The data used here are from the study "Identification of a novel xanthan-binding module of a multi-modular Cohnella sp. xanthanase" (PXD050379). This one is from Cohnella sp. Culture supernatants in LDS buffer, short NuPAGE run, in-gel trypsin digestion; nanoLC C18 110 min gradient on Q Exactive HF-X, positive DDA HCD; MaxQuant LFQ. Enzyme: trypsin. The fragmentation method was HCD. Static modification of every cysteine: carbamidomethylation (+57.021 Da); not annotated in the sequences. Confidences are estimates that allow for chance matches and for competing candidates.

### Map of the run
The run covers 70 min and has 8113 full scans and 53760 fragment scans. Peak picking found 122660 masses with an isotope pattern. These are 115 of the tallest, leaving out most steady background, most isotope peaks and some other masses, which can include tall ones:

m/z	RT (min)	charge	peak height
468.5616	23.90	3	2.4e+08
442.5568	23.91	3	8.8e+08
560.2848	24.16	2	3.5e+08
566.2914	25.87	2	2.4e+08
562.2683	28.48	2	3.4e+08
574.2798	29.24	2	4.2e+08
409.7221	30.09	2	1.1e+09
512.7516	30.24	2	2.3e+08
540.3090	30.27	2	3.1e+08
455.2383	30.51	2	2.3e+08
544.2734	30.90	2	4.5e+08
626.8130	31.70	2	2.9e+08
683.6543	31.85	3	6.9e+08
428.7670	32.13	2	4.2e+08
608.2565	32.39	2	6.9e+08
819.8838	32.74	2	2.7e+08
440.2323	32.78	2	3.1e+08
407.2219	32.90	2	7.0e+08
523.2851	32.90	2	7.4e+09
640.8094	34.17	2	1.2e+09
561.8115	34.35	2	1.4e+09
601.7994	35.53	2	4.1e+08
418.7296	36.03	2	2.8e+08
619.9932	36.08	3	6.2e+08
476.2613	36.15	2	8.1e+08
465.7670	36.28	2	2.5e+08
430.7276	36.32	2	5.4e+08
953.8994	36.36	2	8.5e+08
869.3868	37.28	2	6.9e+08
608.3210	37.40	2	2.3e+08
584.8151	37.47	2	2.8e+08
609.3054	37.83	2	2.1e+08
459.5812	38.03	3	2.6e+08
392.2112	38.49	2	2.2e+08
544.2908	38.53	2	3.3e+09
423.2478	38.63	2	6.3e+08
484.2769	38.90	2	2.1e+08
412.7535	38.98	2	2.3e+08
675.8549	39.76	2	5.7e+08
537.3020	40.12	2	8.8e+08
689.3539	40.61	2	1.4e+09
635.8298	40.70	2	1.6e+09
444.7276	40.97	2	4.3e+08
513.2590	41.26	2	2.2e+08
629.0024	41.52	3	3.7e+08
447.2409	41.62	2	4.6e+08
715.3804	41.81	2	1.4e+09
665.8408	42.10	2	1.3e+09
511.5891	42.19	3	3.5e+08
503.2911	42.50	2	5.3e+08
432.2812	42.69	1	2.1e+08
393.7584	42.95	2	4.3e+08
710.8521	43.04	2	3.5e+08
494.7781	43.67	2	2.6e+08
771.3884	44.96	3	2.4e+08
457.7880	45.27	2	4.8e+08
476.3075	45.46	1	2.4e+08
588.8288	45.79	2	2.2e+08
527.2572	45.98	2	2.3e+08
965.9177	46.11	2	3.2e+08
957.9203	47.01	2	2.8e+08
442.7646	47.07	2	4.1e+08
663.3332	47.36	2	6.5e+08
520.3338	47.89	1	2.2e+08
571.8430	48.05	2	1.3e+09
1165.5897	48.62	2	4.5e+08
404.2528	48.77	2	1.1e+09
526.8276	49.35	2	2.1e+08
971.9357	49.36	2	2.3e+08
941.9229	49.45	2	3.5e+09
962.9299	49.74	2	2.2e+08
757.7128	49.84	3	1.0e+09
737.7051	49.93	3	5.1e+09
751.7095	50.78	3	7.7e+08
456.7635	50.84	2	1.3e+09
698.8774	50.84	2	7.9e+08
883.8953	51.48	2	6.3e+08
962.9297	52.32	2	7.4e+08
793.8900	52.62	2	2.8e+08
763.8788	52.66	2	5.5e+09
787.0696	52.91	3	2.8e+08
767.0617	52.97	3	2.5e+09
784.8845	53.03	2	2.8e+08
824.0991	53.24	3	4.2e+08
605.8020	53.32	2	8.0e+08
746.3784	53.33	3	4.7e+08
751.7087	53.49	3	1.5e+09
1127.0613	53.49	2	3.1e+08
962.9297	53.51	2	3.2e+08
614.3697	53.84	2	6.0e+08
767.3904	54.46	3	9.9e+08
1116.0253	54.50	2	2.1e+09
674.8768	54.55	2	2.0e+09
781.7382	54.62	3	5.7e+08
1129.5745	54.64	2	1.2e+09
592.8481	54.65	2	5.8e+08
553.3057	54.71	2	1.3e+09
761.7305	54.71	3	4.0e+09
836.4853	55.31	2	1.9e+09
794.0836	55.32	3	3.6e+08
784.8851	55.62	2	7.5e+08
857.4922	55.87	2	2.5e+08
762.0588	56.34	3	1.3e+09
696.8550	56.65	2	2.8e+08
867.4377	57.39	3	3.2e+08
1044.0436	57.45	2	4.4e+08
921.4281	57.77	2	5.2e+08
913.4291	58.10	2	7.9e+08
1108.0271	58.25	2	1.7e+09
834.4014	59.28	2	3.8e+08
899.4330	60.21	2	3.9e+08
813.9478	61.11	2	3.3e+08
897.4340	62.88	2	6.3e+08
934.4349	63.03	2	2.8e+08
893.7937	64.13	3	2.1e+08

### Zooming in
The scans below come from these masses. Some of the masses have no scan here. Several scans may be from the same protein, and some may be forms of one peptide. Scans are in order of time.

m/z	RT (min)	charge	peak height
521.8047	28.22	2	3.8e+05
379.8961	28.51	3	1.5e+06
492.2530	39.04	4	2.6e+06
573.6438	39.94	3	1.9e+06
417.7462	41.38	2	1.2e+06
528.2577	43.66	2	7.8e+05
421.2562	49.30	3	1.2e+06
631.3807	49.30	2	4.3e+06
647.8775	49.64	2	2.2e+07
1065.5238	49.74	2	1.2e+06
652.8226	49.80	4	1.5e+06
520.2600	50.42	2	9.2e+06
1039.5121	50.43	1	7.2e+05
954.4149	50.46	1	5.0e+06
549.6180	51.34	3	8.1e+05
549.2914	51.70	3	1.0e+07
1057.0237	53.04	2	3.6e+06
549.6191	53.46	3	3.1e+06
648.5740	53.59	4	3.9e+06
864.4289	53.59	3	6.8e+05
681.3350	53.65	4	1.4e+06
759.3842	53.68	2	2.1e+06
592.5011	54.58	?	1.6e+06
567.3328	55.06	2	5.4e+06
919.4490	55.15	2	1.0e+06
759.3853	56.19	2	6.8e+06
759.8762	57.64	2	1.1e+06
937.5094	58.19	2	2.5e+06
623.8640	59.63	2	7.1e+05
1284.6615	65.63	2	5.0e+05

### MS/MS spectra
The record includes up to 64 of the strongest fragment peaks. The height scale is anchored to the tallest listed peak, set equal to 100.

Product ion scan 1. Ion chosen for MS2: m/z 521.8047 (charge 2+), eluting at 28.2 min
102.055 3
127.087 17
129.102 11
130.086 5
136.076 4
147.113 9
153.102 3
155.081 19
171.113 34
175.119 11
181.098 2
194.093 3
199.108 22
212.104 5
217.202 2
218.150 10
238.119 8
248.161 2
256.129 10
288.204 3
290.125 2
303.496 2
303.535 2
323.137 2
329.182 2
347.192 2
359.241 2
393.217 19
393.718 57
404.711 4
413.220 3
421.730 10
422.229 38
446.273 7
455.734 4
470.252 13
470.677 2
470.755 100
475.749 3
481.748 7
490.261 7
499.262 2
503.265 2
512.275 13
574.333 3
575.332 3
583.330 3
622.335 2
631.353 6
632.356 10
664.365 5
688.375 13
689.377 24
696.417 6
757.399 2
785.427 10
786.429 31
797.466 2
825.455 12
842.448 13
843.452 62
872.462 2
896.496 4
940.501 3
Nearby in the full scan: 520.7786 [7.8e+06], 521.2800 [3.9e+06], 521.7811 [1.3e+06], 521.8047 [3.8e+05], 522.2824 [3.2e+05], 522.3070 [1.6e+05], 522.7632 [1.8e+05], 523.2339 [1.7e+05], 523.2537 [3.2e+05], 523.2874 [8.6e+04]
Annotated peaks: 102.055 = immonium E; 129.102 = y1-H2O; 130.086 = y1-NH3; 147.113 = y1; 218.150 = y2; 329.182 = y3-H2O; 347.192 = y3; 470.252 = b4; 583.330 = b5; 696.417 = b6; 797.466 = a7; 825.455 = b7; 896.496 = b8
Best hit: RANQLLEAK 75%; else none of these 25%

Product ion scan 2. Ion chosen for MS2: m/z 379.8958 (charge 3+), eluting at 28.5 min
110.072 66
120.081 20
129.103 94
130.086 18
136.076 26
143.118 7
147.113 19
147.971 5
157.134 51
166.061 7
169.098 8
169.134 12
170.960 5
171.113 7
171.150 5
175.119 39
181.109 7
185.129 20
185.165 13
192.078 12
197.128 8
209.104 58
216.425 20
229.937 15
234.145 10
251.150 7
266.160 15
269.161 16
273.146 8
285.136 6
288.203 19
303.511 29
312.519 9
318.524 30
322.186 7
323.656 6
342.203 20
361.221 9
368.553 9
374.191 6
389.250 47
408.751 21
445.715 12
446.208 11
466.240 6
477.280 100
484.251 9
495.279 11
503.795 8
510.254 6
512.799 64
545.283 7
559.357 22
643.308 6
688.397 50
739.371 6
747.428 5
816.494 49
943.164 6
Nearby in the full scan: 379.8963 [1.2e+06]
Annotated peaks: 110.072 = immonium H; 143.118 = int GL-CO; 157.134 = a2; 171.113 = int GL; 175.119 = y1; 181.109 = int AH-CO; 185.129 = b2; 209.104 = int AH; 266.160 = int HK; 288.203 = y2; 318.524 = y8(3+); 322.186 = b3; 342.203 = y9(3+); 389.250 = y3; 408.751 = y7(2+); 466.240 = int AHKE; 477.280 = y8(2+); 503.795 = y9-H2O(2+); 512.799 = y9(2+); 559.357 = y5; 688.397 = y6; 816.494 = y7
Best hit: LAHKEGLTLR 99%

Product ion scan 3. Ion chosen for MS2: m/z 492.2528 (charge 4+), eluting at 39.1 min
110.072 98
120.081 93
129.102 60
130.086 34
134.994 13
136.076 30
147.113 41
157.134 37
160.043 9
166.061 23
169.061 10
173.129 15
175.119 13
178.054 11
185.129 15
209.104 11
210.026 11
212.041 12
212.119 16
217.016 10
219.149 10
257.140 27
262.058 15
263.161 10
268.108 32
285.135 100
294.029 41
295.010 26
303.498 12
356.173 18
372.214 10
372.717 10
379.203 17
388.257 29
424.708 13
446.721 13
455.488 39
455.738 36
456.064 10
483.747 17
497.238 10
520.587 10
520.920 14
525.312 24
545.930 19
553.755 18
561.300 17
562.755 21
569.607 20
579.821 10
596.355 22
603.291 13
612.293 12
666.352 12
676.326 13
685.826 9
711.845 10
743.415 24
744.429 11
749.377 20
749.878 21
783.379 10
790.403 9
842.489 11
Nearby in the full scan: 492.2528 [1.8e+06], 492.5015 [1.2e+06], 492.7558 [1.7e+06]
Annotated peaks: 110.072 = immonium H; 120.081 = immonium F; 129.102 = y1-H2O; 130.086 = y1-NH3; 147.113 = y1; 157.134 = int AL-CO; 185.129 = int AL; 209.104 = int HA; 257.140 = a2; 263.161 = y5(2+); 285.135 = b2; 356.173 = b3; 372.214 = y7(2+); 388.257 = y4; 455.488 = y17(4+); 455.738 = y17(4+) isotope; 525.312 = y5; 545.930 = b15(3+); 553.755 = b10-H2O(2+); 561.300 = y16(3+); 562.755 = b10(2+); 569.607 = b16(3+); 596.355 = y6; 603.291 = b11-H2O(2+); 612.293 = b11(2+); 685.826 = b12(2+); 743.415 = y7; 749.377 = y14(2+); 749.878 = y14(2+) isotope; 842.489 = y8
Best hit: FHALTSHDQSVFAHGALK 99%

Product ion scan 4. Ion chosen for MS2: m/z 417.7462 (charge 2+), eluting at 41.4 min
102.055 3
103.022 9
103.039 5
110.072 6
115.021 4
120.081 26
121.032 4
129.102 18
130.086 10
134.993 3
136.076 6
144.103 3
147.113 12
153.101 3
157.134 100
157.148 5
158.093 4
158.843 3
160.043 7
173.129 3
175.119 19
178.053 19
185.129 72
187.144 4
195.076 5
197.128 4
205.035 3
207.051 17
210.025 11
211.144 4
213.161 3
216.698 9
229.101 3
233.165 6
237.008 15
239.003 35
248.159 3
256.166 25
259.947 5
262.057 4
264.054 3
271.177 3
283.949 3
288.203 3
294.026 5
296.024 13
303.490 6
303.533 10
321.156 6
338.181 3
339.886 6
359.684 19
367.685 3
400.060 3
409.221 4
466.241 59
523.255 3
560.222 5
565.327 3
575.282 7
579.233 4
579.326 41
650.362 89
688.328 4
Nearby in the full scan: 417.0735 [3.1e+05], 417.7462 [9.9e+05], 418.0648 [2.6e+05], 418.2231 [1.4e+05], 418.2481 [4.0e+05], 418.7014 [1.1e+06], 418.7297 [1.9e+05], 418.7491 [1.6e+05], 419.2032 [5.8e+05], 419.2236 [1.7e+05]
Annotated peaks: 120.081 = immonium F; 157.134 = a2; 158.093 = y1-NH3; 175.119 = y1; 185.129 = b2; 256.166 = b3; 409.221 = y3; 466.241 = y4; 579.326 = y5; 650.362 = y6
Best hit: IAALGSFR 70%; else none of these 30%

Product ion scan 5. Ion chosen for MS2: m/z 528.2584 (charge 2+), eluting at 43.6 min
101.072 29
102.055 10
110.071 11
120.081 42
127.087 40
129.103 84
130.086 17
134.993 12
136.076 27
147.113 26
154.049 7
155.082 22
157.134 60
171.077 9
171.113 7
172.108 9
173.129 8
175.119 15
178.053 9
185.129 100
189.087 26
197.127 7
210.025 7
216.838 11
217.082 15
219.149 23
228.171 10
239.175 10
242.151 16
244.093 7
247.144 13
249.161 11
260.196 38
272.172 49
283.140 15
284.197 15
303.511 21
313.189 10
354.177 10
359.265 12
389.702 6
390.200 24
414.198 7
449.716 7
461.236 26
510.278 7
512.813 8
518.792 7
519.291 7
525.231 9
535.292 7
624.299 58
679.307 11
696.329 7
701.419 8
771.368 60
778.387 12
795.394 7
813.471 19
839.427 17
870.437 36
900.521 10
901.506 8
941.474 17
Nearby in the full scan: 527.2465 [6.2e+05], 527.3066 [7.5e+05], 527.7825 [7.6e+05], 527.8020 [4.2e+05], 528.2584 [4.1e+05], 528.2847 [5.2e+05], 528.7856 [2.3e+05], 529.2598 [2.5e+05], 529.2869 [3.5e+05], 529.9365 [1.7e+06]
Annotated peaks: 102.055 = immonium E; 120.081 = immonium F; 129.103 = y1-H2O; 130.086 = y1-NH3; 147.113 = y1; 189.087 = a2; 217.082 = b2; 228.171 = y2-H2O; 359.265 = y3; 839.427 = y7
Best hit: SEAFM(ox)DIVK 90%
Likely also present: GPQAENVVKL, 2+, precursor 527.80. Ions: 155.082 = b2; 260.196 = y2; 283.140 = b3; 354.177 = b4; 696.329 = b7; 701.419 = y6; 900.521 = y8

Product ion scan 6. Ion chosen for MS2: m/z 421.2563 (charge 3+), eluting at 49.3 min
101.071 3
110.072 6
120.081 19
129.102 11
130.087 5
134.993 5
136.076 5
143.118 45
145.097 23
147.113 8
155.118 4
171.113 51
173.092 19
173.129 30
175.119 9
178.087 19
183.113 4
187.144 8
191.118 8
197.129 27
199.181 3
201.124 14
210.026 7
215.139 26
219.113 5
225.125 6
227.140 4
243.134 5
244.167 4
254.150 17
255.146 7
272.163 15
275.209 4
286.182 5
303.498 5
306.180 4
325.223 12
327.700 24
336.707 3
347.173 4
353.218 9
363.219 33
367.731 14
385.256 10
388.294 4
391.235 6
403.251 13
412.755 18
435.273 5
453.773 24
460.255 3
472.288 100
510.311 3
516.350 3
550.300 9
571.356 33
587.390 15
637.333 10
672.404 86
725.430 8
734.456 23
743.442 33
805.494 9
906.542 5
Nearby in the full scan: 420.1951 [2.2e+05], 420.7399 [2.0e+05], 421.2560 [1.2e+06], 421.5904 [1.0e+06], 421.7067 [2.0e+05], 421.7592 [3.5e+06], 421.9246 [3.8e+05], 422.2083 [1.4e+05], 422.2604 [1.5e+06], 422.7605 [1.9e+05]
Annotated peaks: 101.071 = immonium Q; 120.081 = immonium F; 129.102 = y1-H2O; 130.087 = y1-NH3; 147.113 = y1; 215.139 = a2; 225.125 = b2-H2O; 243.134 = b2; 275.209 = y2; 367.731 = y6(2+); 388.294 = y3; 403.251 = y7(2+); 453.773 = y8(2+); 510.311 = y9(2+); 516.350 = y4; 587.390 = y5; 734.456 = y6; 805.494 = y7; 906.542 = y8
Best hit: ELITAFAQLKK 99%
Likely also present: VATVSLPR, 2+, precursor 421.76. Ions: 171.113 = b2; 175.119 = y1; 272.163 = b3; 385.256 = y3; 472.288 = y4; 571.356 = y5; 672.404 = y6; 743.442 = y7

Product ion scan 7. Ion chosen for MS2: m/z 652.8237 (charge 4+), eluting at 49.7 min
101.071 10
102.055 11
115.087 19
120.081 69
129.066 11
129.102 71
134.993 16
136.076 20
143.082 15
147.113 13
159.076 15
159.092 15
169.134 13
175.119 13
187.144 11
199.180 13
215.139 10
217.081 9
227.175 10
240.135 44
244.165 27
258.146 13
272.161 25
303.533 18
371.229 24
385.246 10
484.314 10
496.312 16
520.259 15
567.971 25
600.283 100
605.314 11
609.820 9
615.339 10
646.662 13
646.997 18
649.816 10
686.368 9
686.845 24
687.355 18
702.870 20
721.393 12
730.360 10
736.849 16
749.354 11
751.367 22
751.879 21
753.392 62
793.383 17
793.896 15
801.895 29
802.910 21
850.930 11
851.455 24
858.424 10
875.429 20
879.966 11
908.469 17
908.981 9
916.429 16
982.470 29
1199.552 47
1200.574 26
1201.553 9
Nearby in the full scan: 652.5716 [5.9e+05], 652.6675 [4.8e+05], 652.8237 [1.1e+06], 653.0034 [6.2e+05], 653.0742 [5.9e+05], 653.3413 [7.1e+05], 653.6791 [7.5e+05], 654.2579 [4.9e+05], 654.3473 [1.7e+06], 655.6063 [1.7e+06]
Annotated peaks: 101.071 = immonium Q; 102.055 = immonium E; 120.081 = immonium F; 129.102 = y1-H2O; 136.076 = immonium Y; 147.113 = y1; 159.076 = b2; 244.165 = y2; 272.161 = b3; 385.246 = b4; 605.314 = y10(2+); 686.845 = y11(2+); 730.360 = b7; 751.367 = y12(2+); 793.383 = y13-NH3(2+); 801.895 = y13(2+); 858.424 = b8; 875.429 = y14(2+); 982.470 = y8
Best hit: TGLLTDEQFTEYVKPEDM(ox)IHPK with an M+1 precursor 95%

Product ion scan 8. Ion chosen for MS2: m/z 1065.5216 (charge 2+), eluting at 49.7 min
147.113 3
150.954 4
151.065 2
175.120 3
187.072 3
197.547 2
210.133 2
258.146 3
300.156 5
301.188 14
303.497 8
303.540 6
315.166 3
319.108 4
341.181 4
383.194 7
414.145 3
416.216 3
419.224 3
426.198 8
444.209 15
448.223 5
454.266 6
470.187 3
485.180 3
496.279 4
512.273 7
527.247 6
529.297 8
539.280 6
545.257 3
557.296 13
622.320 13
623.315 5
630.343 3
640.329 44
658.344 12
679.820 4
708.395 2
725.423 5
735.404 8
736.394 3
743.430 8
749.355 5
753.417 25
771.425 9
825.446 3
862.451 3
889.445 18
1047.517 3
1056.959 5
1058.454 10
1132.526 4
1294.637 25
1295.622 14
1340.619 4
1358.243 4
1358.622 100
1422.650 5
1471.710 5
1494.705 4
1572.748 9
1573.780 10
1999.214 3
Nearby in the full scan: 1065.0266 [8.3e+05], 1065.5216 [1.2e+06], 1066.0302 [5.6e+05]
Annotated peaks: 147.113 = y1; 187.072 = int GE; 258.146 = b3; 300.156 = int IGE; 301.188 = y3; 315.166 = b4; 416.216 = a5; 426.198 = b5-H2O; 444.209 = b5; 448.223 = y4; 470.187 = int PENE; 529.297 = a6; 539.280 = b6-H2O; 557.296 = b6; 630.343 = a7; 640.329 = b7-H2O; 658.344 = b7; 679.820 = y13(2+); 743.430 = a8; 753.417 = b8-H2O; 771.425 = b8; 825.446 = y9-CH4SO; 889.445 = y9; 1132.526 = y11; 1294.637 = y13-CH4SO; 1340.619 = y13-H2O; 1358.622 = y13; 1471.710 = y14; 1572.748 = y15
Best hit: SGIGEITIPENEPGSSIM(ox)PGK with an M+1 precursor 95%

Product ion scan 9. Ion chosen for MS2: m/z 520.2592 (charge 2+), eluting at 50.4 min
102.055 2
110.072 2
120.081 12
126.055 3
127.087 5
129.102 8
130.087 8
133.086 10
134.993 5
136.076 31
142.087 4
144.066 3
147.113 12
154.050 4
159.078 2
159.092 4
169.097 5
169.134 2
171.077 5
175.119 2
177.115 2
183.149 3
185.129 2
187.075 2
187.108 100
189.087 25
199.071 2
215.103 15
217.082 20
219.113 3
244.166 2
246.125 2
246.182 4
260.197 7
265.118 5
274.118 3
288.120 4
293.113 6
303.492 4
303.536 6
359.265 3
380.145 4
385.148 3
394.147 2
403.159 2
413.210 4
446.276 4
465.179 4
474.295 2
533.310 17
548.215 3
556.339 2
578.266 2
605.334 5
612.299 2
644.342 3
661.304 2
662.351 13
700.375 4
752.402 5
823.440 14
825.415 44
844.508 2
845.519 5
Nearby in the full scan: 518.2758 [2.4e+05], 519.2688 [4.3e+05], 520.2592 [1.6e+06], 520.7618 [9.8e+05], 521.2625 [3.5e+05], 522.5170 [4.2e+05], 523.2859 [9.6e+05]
Relative to scan 5, the neutral mass is about 16.00 Da lighter. Recurring here: scan 5's b2, y1 and y3. Shifted by that mass: that scan's y7 to 823.440.
Annotated peaks: 102.055 = immonium E; 120.081 = immonium F; 129.102 = y1-H2O; 130.087 = y1-NH3; 147.113 = y1; 189.087 = a2; 199.071 = b2-H2O; 217.082 = b2; 246.182 = y2; 288.120 = b3; 359.265 = y3; 394.147 = int FMD; 465.179 = int AFMD; 474.295 = y4; 548.215 = b5-H2O; 605.334 = y5; 752.402 = y6; 823.440 = y7
Best hit: SEAFMDIVK 99%

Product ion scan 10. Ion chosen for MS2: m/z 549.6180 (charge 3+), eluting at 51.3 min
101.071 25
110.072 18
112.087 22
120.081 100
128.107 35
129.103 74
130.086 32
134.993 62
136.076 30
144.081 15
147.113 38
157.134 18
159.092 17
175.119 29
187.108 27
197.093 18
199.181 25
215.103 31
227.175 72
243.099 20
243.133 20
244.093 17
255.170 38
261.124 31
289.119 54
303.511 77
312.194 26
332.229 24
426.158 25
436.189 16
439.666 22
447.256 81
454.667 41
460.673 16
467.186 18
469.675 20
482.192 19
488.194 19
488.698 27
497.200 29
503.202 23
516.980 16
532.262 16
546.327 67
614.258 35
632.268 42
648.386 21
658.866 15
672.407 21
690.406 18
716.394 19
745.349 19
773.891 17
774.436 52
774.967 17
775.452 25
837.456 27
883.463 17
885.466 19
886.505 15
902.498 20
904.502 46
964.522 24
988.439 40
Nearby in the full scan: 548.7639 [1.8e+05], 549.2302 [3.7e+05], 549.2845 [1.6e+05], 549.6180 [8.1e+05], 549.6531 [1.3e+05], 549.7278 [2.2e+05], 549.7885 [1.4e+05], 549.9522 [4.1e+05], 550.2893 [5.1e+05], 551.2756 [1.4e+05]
Annotated peaks: 101.071 = immonium Q; 120.081 = immonium F; 129.103 = y1-H2O; 130.086 = y1-NH3; 147.113 = y1; 332.229 = y3; 447.256 = y4; 467.186 = b6-H2O; 614.258 = b7-H2O; 632.268 = b7; 658.866 = y12(2+); 745.349 = b8; 774.436 = y7; 885.466 = y8-NH3; 902.498 = y8; 988.439 = b10
Best hit: TN(deam)GGPGFLQDVLDGKK 95%

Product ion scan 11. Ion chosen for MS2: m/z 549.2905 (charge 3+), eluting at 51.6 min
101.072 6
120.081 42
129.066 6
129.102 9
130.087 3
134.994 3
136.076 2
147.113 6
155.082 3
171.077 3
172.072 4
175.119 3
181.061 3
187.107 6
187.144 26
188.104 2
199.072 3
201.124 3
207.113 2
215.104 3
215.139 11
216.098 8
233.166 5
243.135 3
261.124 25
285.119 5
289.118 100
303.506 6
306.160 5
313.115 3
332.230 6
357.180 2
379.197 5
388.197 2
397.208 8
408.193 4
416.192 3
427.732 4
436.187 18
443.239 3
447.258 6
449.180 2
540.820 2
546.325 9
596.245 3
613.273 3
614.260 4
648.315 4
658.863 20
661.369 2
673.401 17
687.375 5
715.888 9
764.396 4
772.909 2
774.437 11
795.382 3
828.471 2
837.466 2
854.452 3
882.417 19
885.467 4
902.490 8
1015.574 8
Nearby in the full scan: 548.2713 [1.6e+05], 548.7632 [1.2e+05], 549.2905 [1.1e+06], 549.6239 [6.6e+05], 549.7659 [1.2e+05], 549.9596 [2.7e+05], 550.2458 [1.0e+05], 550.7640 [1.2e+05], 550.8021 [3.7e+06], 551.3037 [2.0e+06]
Against scan 10, the neutral mass is about 0.98 Da lighter. Recurring here: that scan's y1, y3, y4, y7, y8 and y12(2+).
Annotated peaks: 101.072 = immonium Q; 120.081 = immonium F; 129.102 = y1-H2O; 130.087 = y1-NH3; 147.113 = y1; 188.104 = a2; 199.072 = b2-NH3; 216.098 = b2; 313.115 = b4-NH3; 332.230 = y3; 357.180 = int LQD; 443.239 = y8-NH3(2+); 447.258 = y4; 613.273 = b7-H2O; 614.260 = b7-NH3; 658.863 = y12(2+); 687.375 = y13(2+); 715.888 = y14(2+); 764.396 = y15-NH3(2+); 772.909 = y15(2+); 774.437 = y7; 885.467 = y8-NH3; 902.490 = y8; 1015.574 = y9
Best hit: TNGGPGFLQDVLDGKK 98%

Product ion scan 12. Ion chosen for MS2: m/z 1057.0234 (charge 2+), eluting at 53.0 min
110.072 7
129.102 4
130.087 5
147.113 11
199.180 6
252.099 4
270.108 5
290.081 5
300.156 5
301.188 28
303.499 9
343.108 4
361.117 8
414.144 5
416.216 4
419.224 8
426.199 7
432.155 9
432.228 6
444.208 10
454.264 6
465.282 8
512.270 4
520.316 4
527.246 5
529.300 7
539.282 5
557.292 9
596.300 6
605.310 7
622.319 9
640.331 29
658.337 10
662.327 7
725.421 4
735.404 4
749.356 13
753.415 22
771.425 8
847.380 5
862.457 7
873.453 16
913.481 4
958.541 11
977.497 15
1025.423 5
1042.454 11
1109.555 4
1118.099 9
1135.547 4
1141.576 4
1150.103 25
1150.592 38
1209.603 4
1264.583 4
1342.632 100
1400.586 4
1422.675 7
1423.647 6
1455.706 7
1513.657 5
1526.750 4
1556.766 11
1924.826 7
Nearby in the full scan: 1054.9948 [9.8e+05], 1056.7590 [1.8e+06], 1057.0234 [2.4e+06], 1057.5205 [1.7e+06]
Annotated peaks: 129.102 = y1-H2O; 130.087 = y1-NH3; 147.113 = y1; 300.156 = int IGE; 301.188 = y3; 416.216 = a5; 426.199 = b5-H2O; 432.228 = y4; 444.208 = b5; 529.300 = a6; 539.282 = b6-H2O; 557.292 = b6; 640.331 = b7-H2O; 658.337 = b7; 753.415 = b8-H2O; 771.425 = b8; 873.453 = y9; 1342.632 = y13; 1455.706 = y14; 1556.766 = y15
Best hit: SGIGEITIPENEPGSSIMPGK 90%

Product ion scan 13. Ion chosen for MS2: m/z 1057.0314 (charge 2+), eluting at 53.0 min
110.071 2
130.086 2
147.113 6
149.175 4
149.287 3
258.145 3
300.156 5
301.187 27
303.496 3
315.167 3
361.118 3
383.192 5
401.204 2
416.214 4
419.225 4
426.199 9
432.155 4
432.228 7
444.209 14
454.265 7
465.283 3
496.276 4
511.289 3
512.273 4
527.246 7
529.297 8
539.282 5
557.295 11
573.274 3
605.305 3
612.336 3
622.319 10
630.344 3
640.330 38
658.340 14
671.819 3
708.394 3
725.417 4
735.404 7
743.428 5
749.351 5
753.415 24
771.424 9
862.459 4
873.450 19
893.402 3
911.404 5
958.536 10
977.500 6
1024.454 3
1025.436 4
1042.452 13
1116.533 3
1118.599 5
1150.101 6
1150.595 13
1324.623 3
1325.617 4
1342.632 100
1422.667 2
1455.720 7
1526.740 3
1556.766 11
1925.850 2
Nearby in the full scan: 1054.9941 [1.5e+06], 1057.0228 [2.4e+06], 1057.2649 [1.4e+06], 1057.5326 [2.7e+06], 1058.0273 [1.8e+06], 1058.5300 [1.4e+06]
The same precursor as scan 12 and at about the same time. Recurring here: that scan's b8, y1, y3, y4, y9, y13, y14 and y15.
Annotated peaks: 130.086 = y1-NH3; 147.113 = y1; 258.145 = b3; 300.156 = int IGE; 301.187 = y3; 315.167 = b4; 401.204 = int GEIT; 416.214 = a5; 426.199 = b5-H2O; 432.228 = y4; 444.209 = b5; 529.297 = a6; 539.282 = b6-H2O; 557.295 = b6; 573.274 = int PGSSIM; 630.344 = a7; 640.330 = b7-H2O; 658.340 = b7; 671.819 = y13(2+); 743.428 = a8; 753.415 = b8-H2O; 771.424 = b8; 873.450 = y9; 1116.533 = y11; 1324.623 = y13-H2O; 1325.617 = y13-NH3; 1342.632 = y13; 1455.720 = y14; 1556.766 = y15
Best hit: SGIGEITIPENEPGSSIMPGK 99%

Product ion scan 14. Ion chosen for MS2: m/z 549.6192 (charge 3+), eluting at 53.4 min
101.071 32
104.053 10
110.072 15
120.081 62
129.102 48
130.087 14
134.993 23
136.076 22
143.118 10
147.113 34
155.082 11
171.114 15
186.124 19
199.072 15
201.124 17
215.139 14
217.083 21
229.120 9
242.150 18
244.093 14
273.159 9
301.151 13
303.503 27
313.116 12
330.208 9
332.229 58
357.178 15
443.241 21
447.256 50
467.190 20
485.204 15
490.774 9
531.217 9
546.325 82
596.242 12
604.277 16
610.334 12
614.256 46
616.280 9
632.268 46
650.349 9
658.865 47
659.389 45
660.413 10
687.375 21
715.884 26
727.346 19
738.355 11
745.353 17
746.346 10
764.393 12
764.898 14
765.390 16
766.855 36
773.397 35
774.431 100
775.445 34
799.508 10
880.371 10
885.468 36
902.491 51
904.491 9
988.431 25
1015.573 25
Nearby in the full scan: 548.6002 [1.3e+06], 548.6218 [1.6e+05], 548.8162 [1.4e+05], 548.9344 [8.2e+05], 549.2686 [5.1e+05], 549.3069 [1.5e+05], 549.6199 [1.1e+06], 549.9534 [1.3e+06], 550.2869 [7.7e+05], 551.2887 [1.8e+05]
Same precursor as scan 10, but 2 min later. Recurring here: that scan's b8, b10, y1, y3, y4, y7, y8 and y12(2+).
Annotated peaks: 101.071 = immonium Q; 120.081 = immonium F; 129.102 = y1-H2O; 130.087 = y1-NH3; 147.113 = y1; 155.082 = int GP; 186.124 = int GK; 199.072 = b2-H2O; 201.124 = int LD-CO; 217.083 = b2; 229.120 = int LD; 242.150 = int LQ; 244.093 = int QD; 301.151 = int DGK; 313.116 = b4-H2O; 330.208 = y6(2+); 332.229 = y3; 357.178 = int LQD; 443.241 = y8-NH3(2+); 447.256 = y4; 467.190 = b6-H2O; 485.204 = b6; 604.277 = a7; 610.334 = y11(2+); 614.256 = b7-H2O; 632.268 = b7; 650.349 = y12-NH3(2+); 658.865 = y12(2+); 687.375 = y13(2+); 715.884 = y14(2+); 727.346 = b8-H2O; 745.353 = b8; 764.393 = y15-H2O(2+); 764.898 = y15-H2O(2+) isotope; 773.397 = y15(2+); 774.431 = y7; 885.468 = y8-NH3; 902.491 = y8; 988.431 = b10; 1015.573 = y9
Best hit: TN(deam)GGPGFLQDVLDGKK 98%

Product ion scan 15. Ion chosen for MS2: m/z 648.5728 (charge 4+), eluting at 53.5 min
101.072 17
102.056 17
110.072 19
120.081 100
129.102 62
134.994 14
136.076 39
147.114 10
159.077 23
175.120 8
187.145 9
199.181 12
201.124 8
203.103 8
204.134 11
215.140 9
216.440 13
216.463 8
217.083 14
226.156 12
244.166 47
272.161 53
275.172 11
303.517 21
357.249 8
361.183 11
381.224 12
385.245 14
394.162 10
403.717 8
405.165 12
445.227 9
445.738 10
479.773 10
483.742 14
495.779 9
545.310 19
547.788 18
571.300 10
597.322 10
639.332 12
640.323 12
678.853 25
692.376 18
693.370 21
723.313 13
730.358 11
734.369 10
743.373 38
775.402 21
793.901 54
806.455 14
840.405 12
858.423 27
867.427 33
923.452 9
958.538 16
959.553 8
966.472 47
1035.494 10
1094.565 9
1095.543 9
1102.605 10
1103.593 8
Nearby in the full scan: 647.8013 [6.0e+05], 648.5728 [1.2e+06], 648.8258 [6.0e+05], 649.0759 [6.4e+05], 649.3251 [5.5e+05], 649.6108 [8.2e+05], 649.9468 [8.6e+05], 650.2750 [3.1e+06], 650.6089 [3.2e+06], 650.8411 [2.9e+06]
Annotated peaks: 101.072 = immonium Q; 102.056 = immonium E; 110.072 = immonium H; 120.081 = immonium F; 129.102 = y1-H2O; 136.076 = immonium Y; 147.114 = y1; 159.077 = b2; 187.145 = int LT-CO; 215.140 = int LT; 217.083 = int TD; 226.156 = y2-H2O; 244.166 = y2; 272.161 = b3; 357.249 = a4; 381.224 = y3; 385.245 = b4; 394.162 = int TEY; 483.742 = y8(2+); 547.788 = y9(2+); 597.322 = y10(2+); 678.853 = y11(2+); 723.313 = int PEDMIH; 730.358 = b7; 734.369 = y12-H2O(2+); 743.373 = y12(2+); 793.901 = y13(2+); 840.405 = b8-H2O; 858.423 = b8; 867.427 = y14(2+); 966.472 = y8; 1094.565 = y9
Best hit: TGLLTDEQFTEYVKPEDMIHPK 99%

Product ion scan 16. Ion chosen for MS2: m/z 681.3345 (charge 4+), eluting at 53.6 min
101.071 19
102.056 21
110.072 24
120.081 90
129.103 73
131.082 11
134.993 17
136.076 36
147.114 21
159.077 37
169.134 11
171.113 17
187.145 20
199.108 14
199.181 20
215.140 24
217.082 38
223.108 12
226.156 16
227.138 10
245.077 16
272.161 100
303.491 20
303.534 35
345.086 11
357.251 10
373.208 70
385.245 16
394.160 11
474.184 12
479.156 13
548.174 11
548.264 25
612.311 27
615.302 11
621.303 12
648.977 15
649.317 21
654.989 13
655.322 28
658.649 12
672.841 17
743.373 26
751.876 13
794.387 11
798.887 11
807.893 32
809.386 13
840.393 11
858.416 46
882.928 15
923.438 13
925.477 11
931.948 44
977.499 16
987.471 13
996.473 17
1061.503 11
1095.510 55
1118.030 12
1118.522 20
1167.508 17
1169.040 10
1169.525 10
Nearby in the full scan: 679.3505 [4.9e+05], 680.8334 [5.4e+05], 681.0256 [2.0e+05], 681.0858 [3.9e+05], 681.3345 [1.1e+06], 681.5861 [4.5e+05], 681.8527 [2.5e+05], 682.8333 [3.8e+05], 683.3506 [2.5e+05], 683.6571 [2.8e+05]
Annotated peaks: 102.056 = immonium E; 110.072 = immonium H; 120.081 = immonium F; 131.082 = a2; 136.076 = immonium Y; 159.077 = b2; 171.113 = int GL; 187.145 = int LT-CO; 215.140 = int LT; 217.082 = int TD; 226.156 = int KP; 245.077 = int DE; 272.161 = b3; 357.251 = a4; 373.208 = y3; 385.245 = b4; 394.160 = int TEY; 548.264 = y9(2+); 612.311 = y10(2+); 743.373 = y12(2+); 798.887 = y13-H2O(2+); 807.893 = y13(2+); 858.416 = y14(2+); 923.438 = y15-NH3(2+); 931.948 = y15(2+); 987.471 = y16-H2O(2+); 996.473 = y16(2+); 1095.510 = y9; 1118.522 = y18(2+); 1169.040 = y19(2+)
Best hit: TGLLTDEQ(deam)FTEYVKPEDMIHPKE with an M+1 precursor 60%; else TGLLTDEQFTEYVKPEDMIHPKE with an M+2 precursor 30%
A deamidated peptide is hard to tell from a heavier isotope of the unmodified one.

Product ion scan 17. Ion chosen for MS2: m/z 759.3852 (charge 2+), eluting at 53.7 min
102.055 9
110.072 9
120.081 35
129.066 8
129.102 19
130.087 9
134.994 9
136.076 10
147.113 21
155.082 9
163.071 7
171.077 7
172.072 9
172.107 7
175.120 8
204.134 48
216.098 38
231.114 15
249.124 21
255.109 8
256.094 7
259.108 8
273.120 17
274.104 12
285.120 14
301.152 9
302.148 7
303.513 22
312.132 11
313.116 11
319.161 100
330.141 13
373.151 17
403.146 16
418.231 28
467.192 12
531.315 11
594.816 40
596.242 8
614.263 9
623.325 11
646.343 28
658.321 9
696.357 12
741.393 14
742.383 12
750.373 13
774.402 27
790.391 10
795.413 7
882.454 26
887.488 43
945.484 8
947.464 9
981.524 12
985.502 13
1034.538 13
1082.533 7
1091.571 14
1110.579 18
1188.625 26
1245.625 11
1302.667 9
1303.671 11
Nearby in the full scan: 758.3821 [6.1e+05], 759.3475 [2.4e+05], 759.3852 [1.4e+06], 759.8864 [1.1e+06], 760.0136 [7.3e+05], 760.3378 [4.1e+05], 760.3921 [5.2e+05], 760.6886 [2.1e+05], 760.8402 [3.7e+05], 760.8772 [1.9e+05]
Relative to scan 11, this peptide measures about 128.09 Da lighter. Shared peaks include scan 11's b2 and y1. Shifted by that mass: scan 11's y3 to 204.134 (y2 here), y4 to 319.161 (y3 here), y7 to 646.343 (y6 here), y8 to 774.402 (y7 here), y9 to 887.488 (y8 here).
Annotated peaks: 120.081 = immonium F; 129.102 = y1-H2O; 130.087 = y1-NH3; 147.113 = y1; 155.082 = int GP; 172.072 = int NG; 204.134 = y2; 216.098 = b2; 255.109 = b3-H2O; 256.094 = b3-NH3; 273.120 = b3; 301.152 = y3-H2O; 302.148 = a4; 312.132 = b4-H2O; 313.116 = b4-NH3; 319.161 = y3; 330.141 = b4; 467.192 = b6-NH3; 531.315 = y5; 594.816 = y11(2+); 614.263 = b7-NH3; 623.325 = y12(2+); 646.343 = y6; 658.321 = int PGFLQD; 750.373 = prec-H2O(2+); 774.402 = y7; 887.488 = y8; 1091.571 = y10; 1188.625 = y11; 1302.667 = y13; 1303.671 = y13 isotope
Best hit: TNGGPGFLQDVLDGK 98%

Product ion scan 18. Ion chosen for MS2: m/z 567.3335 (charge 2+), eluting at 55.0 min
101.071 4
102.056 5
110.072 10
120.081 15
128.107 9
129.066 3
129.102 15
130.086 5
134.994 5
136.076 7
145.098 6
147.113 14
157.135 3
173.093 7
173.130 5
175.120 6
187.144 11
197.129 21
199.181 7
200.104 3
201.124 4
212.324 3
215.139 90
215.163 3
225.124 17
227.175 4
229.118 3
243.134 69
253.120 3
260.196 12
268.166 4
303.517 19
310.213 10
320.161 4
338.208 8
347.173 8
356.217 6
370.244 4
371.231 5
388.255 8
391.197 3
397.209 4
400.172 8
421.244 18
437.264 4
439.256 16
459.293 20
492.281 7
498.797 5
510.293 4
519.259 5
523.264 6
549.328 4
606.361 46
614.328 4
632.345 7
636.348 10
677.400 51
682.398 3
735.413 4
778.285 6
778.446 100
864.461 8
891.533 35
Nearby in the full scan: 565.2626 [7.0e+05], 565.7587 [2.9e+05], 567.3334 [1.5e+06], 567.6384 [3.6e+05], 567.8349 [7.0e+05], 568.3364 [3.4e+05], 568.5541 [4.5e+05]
Compared with scan 6, this peptide measures about 128.09 Da lighter. Recurring here: scan 6's b2 and y1. Moved by the same mass: that scan's y3 to 260.196 (y2 here), y4 to 388.255 (y3 here), y5 to 459.293 (y4 here), y6 to 606.361 (y5 here), y7 to 677.400 (y6 here).
Annotated peaks: 101.071 = immonium Q; 102.056 = a1; 120.081 = immonium F; 129.102 = y1-H2O; 130.086 = y1-NH3; 145.098 = int TA-CO; 147.113 = y1; 173.093 = int TA; 199.181 = int LI-CO; 200.104 = int AQ; 215.139 = a2; 225.124 = b2-H2O; 227.175 = int LI; 243.134 = b2; 260.196 = y2; 320.161 = int TAF; 338.208 = b3-H2O; 347.173 = int FAQ; 356.217 = b3; 370.244 = y3-H2O; 371.231 = y3-NH3; 388.255 = y3; 391.197 = int TAFA; 437.264 = y8-H2O(2+); 439.256 = b4-H2O; 459.293 = y4; 510.293 = b5-H2O; 606.361 = y5; 677.400 = y6; 778.446 = y7; 891.533 = y8
Best hit: ELITAFAQLK 99%

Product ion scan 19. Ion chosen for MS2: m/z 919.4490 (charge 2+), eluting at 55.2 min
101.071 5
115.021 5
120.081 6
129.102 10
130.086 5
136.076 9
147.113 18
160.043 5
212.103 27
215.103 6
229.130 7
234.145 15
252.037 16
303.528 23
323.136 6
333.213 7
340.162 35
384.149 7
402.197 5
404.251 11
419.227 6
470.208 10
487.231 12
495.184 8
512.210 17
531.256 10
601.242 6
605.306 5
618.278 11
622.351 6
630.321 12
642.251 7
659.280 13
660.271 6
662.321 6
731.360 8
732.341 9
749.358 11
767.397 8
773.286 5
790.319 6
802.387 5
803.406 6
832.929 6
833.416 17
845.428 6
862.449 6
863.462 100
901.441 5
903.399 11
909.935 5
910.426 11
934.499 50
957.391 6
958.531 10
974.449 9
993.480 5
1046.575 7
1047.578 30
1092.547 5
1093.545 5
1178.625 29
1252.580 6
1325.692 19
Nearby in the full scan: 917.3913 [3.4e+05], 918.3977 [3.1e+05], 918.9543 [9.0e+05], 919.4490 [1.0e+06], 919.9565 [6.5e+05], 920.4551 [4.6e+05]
Annotated peaks: 101.071 = immonium Q; 120.081 = immonium F; 129.102 = y1-H2O; 130.086 = y1-NH3; 147.113 = y1; 212.103 = int PN; 234.145 = y2; 333.213 = y3; 340.162 = int PNQ; 384.149 = b4; 404.251 = y4; 487.231 = int PNQF; 495.184 = b5-NH3; 512.210 = b5; 531.256 = int PGSAFA; 622.351 = y6; 642.251 = b6-NH3; 659.280 = b6; 773.286 = b7-NH3; 790.319 = b7; 832.929 = y16(2+); 863.462 = y9; 903.399 = b8; 934.499 = y10; 974.449 = b9; 1047.578 = y11; 1178.625 = y12; 1325.692 = y13
Best hit: GDPNQFMLAPGSAFAVSK with an M+1 precursor 90%

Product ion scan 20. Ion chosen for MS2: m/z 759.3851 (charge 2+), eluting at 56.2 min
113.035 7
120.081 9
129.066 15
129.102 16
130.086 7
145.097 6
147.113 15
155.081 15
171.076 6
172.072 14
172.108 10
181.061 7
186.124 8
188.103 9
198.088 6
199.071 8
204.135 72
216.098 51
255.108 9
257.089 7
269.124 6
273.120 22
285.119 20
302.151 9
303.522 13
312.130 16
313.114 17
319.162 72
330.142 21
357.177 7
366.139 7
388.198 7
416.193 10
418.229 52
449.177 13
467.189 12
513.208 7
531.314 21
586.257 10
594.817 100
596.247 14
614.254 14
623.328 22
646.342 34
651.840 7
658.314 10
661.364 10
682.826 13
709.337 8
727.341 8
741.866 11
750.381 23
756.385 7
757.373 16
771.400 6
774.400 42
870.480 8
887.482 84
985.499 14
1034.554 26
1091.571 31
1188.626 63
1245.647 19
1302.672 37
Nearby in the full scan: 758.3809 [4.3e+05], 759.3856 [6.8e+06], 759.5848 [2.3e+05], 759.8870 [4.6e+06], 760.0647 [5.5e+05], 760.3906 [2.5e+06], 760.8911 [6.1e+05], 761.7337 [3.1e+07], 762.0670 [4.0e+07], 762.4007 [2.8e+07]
Same precursor as scan 17, but 3 min later. Recurring here: scan 17's y6, y7, y8, y10, y11, y11(2+), y12(2+) and y13.
Annotated peaks: 120.081 = immonium F; 129.102 = y1-H2O; 130.086 = y1-NH3; 147.113 = y1; 155.081 = int GP; 172.072 = int NG; 186.124 = y2-H2O; 188.103 = a2; 198.088 = b2-H2O; 199.071 = b2-NH3; 204.135 = y2; 216.098 = b2; 255.108 = b3-H2O; 269.124 = int GGPG; 273.120 = b3; 302.151 = int PGF; 312.130 = b4-H2O; 313.114 = b4-NH3; 319.162 = y3; 330.142 = b4; 357.177 = int LQD; 467.189 = b6-NH3; 531.314 = y5; 594.817 = y11(2+); 614.254 = b7-NH3; 623.328 = y12(2+); 646.342 = y6; 651.840 = y13(2+); 727.341 = b8-NH3; 750.381 = prec-H2O(2+); 756.385 = y7-H2O; 757.373 = y7-NH3; 774.400 = y7; 887.482 = y8; 1034.554 = y9; 1091.571 = y10; 1188.626 = y11; 1245.647 = y12; 1302.672 = y13
Best hit: TNGGPGFLQDVLDGK 95%

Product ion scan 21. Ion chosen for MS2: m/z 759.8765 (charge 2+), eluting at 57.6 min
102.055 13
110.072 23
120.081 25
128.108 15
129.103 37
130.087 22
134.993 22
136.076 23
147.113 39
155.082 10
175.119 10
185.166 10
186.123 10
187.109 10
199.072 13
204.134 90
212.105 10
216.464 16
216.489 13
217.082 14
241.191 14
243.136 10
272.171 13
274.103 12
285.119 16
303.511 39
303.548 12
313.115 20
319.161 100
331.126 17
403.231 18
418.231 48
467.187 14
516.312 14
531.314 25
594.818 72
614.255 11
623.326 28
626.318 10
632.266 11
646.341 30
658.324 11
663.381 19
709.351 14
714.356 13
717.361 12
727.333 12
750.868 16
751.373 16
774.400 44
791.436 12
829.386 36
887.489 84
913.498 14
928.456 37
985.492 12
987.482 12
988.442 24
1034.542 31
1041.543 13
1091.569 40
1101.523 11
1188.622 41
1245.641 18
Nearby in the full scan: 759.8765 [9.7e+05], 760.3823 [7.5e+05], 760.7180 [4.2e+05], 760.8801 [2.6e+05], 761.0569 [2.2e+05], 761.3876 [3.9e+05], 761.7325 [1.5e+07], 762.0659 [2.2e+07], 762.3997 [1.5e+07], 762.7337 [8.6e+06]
Against scan 17, this peptide measures about 0.98 Da heavier. The peaks in common include that scan's y5, y6, y7, y8, y10, y11, y11(2+) and y12(2+). Moved by the same mass: scan 17's b2 to 217.082, b3 to 274.103, b4 to 331.126.
Annotated peaks: 120.081 = immonium F; 129.103 = y1-H2O; 130.087 = y1-NH3; 147.113 = y1; 155.082 = int GP; 186.123 = y2-H2O; 187.109 = y2-NH3; 199.072 = b2-H2O; 204.134 = y2; 212.105 = int GGP; 217.082 = b2; 274.103 = b3; 313.115 = b4-H2O; 319.161 = y3; 331.126 = b4; 467.187 = b6-H2O; 531.314 = y5; 594.818 = y11(2+); 614.255 = b7-H2O; 623.326 = y12(2+); 632.266 = b7; 646.341 = y6; 658.324 = int PGFLQD; 709.351 = y14(2+); 727.333 = b8-H2O; 750.868 = prec-H2O(2+); 751.373 = prec-H2O(2+) isotope; 774.400 = y7; 887.489 = y8; 988.442 = b10; 1034.542 = y9; 1091.569 = y10; 1188.622 = y11; 1245.641 = y12
Best hit: TN(deam)GGPGFLQDVLDGK 95%

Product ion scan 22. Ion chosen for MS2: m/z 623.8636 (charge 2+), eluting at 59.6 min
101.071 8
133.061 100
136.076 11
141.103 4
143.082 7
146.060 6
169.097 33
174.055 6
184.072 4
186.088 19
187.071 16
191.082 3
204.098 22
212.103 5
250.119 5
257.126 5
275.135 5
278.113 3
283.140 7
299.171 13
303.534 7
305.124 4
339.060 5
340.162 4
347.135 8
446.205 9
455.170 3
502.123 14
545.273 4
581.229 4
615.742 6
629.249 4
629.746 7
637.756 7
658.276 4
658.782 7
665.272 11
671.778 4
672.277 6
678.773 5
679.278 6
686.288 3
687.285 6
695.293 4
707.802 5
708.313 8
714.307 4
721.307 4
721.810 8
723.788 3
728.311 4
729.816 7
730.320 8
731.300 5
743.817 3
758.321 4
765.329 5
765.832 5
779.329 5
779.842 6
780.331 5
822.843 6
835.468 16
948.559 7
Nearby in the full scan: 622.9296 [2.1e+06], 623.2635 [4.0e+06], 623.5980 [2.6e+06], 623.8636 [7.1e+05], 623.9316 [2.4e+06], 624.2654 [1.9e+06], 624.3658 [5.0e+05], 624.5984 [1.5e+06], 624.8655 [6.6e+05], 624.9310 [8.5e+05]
Annotated peaks: 101.071 = immonium Q; 186.088 = b2; 299.171 = b3; 835.468 = y8; 948.559 = y9
Best hit: ANLLGALATQFK 90%

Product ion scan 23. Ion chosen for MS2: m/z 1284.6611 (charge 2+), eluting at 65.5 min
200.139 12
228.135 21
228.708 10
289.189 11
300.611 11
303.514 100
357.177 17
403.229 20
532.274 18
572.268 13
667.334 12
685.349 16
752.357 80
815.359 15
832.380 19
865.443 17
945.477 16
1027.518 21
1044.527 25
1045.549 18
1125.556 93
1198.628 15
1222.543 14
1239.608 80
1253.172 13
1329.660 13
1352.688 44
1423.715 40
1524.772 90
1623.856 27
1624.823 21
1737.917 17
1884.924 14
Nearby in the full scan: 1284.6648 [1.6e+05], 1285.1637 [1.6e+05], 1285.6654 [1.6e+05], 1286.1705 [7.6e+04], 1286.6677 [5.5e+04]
Annotated peaks: 200.139 = a2; 228.135 = b2; 289.189 = y3; 357.177 = b3; 403.229 = y4; 532.274 = y5; 572.268 = b5; 667.334 = b6-H2O; 685.349 = b6; 752.357 = y7; 815.359 = b7-NH3; 832.380 = b7; 865.443 = y8; 945.477 = b8; 1027.518 = b9-NH3; 1044.527 = b9; 1125.556 = y10; 1198.628 = b11-H2O; 1239.608 = y11; 1352.688 = y12; 1423.715 = y13; 1524.772 = y14; 1623.856 = y15
Best hit: NLEQSLM(ox)LVTALNPYIGYENAAK 99%

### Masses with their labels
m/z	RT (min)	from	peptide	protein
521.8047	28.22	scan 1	RANQLLEAK (uncertain)	fumC, if the peptide is right
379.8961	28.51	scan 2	LAHKEGLTLR	fumC
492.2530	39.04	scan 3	FHALTSHDQSVFAHGALK	fumC
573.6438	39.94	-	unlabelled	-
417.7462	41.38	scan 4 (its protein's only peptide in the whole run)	IAALGSFR (uncertain)	LysR family transcriptional regulator (A0ABT6TVT7), if the peptide is right (rests on one peptide)
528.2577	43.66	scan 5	SEAFM(ox)DIVK	fumC
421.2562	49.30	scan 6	ELITAFAQLKK	fumC
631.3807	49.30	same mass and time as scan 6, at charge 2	ELITAFAQLKK	fumC
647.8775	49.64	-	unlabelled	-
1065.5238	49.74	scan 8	SGIGEITIPENEPGSSIM(ox)PGK with an M+1 precursor	fumC
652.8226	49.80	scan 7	TGLLTDEQFTEYVKPEDM(ox)IHPK with an M+1 precursor	fumC
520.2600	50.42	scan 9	SEAFMDIVK	fumC
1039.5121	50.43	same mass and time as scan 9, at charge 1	SEAFMDIVK	fumC
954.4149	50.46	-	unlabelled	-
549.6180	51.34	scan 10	TN(deam)GGPGFLQDVLDGKK	Raffinose/stachyose/melibiose transport system substrate-binding protein (A0A3D9HYU5)
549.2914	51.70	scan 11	TNGGPGFLQDVLDGKK	Raffinose/stachyose/melibiose transport system substrate-binding protein (A0A3D9HYU5)
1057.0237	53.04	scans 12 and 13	SGIGEITIPENEPGSSIMPGK	fumC
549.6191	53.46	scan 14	TN(deam)GGPGFLQDVLDGKK	Raffinose/stachyose/melibiose transport system substrate-binding protein (A0A3D9HYU5)
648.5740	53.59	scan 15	TGLLTDEQFTEYVKPEDMIHPK	fumC
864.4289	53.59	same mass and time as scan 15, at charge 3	TGLLTDEQFTEYVKPEDMIHPK	fumC
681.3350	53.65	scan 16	TGLLTDEQ(deam)FTEYVKPEDMIHPKE with an M+1 precursor (uncertain)	fumC
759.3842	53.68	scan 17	TNGGPGFLQDVLDGK	Raffinose/stachyose/melibiose transport system substrate-binding protein (A0A3D9HYU5)
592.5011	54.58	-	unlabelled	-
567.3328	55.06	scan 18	ELITAFAQLK	fumC
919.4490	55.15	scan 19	GDPNQFMLAPGSAFAVSK with an M+1 precursor	Extracellular solute-binding protein (A0ABT6TPD2)
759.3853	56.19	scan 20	TNGGPGFLQDVLDGK	Raffinose/stachyose/melibiose transport system substrate-binding protein (A0A3D9HYU5)
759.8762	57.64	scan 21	TN(deam)GGPGFLQDVLDGK	Raffinose/stachyose/melibiose transport system substrate-binding protein (A0A3D9HYU5)
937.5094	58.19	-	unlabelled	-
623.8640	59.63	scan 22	ANLLGALATQFK	Sugar kinase (A0ABT6TES2)
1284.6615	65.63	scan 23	NLEQSLM(ox)LVTALNPYIGYENAAK	fumC

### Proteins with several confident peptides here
- Scans 2, 3, 5, 6, 7, 8, 9, 12, 13, 15, 16, 18 and 23: 9 peptides of Fumarate hydratase class II (fumC, A0ABT6TTG7, Cohnella hashimotonis). These scans cover residues 42-52, 173-181, 264-281, 303-323, 400-422, 426-435 and 441-463 of its 463 residues. Scan 1 may belong here too.
- Scans 10, 11, 14, 17, 20 and 21: 2 peptides of Raffinose/stachyose/melibiose transport system substrate-binding protein (DFP98_14736, A0A3D9HYU5, Cohnella phaseoli). These scans cover residues 237-252 of its 457 residues.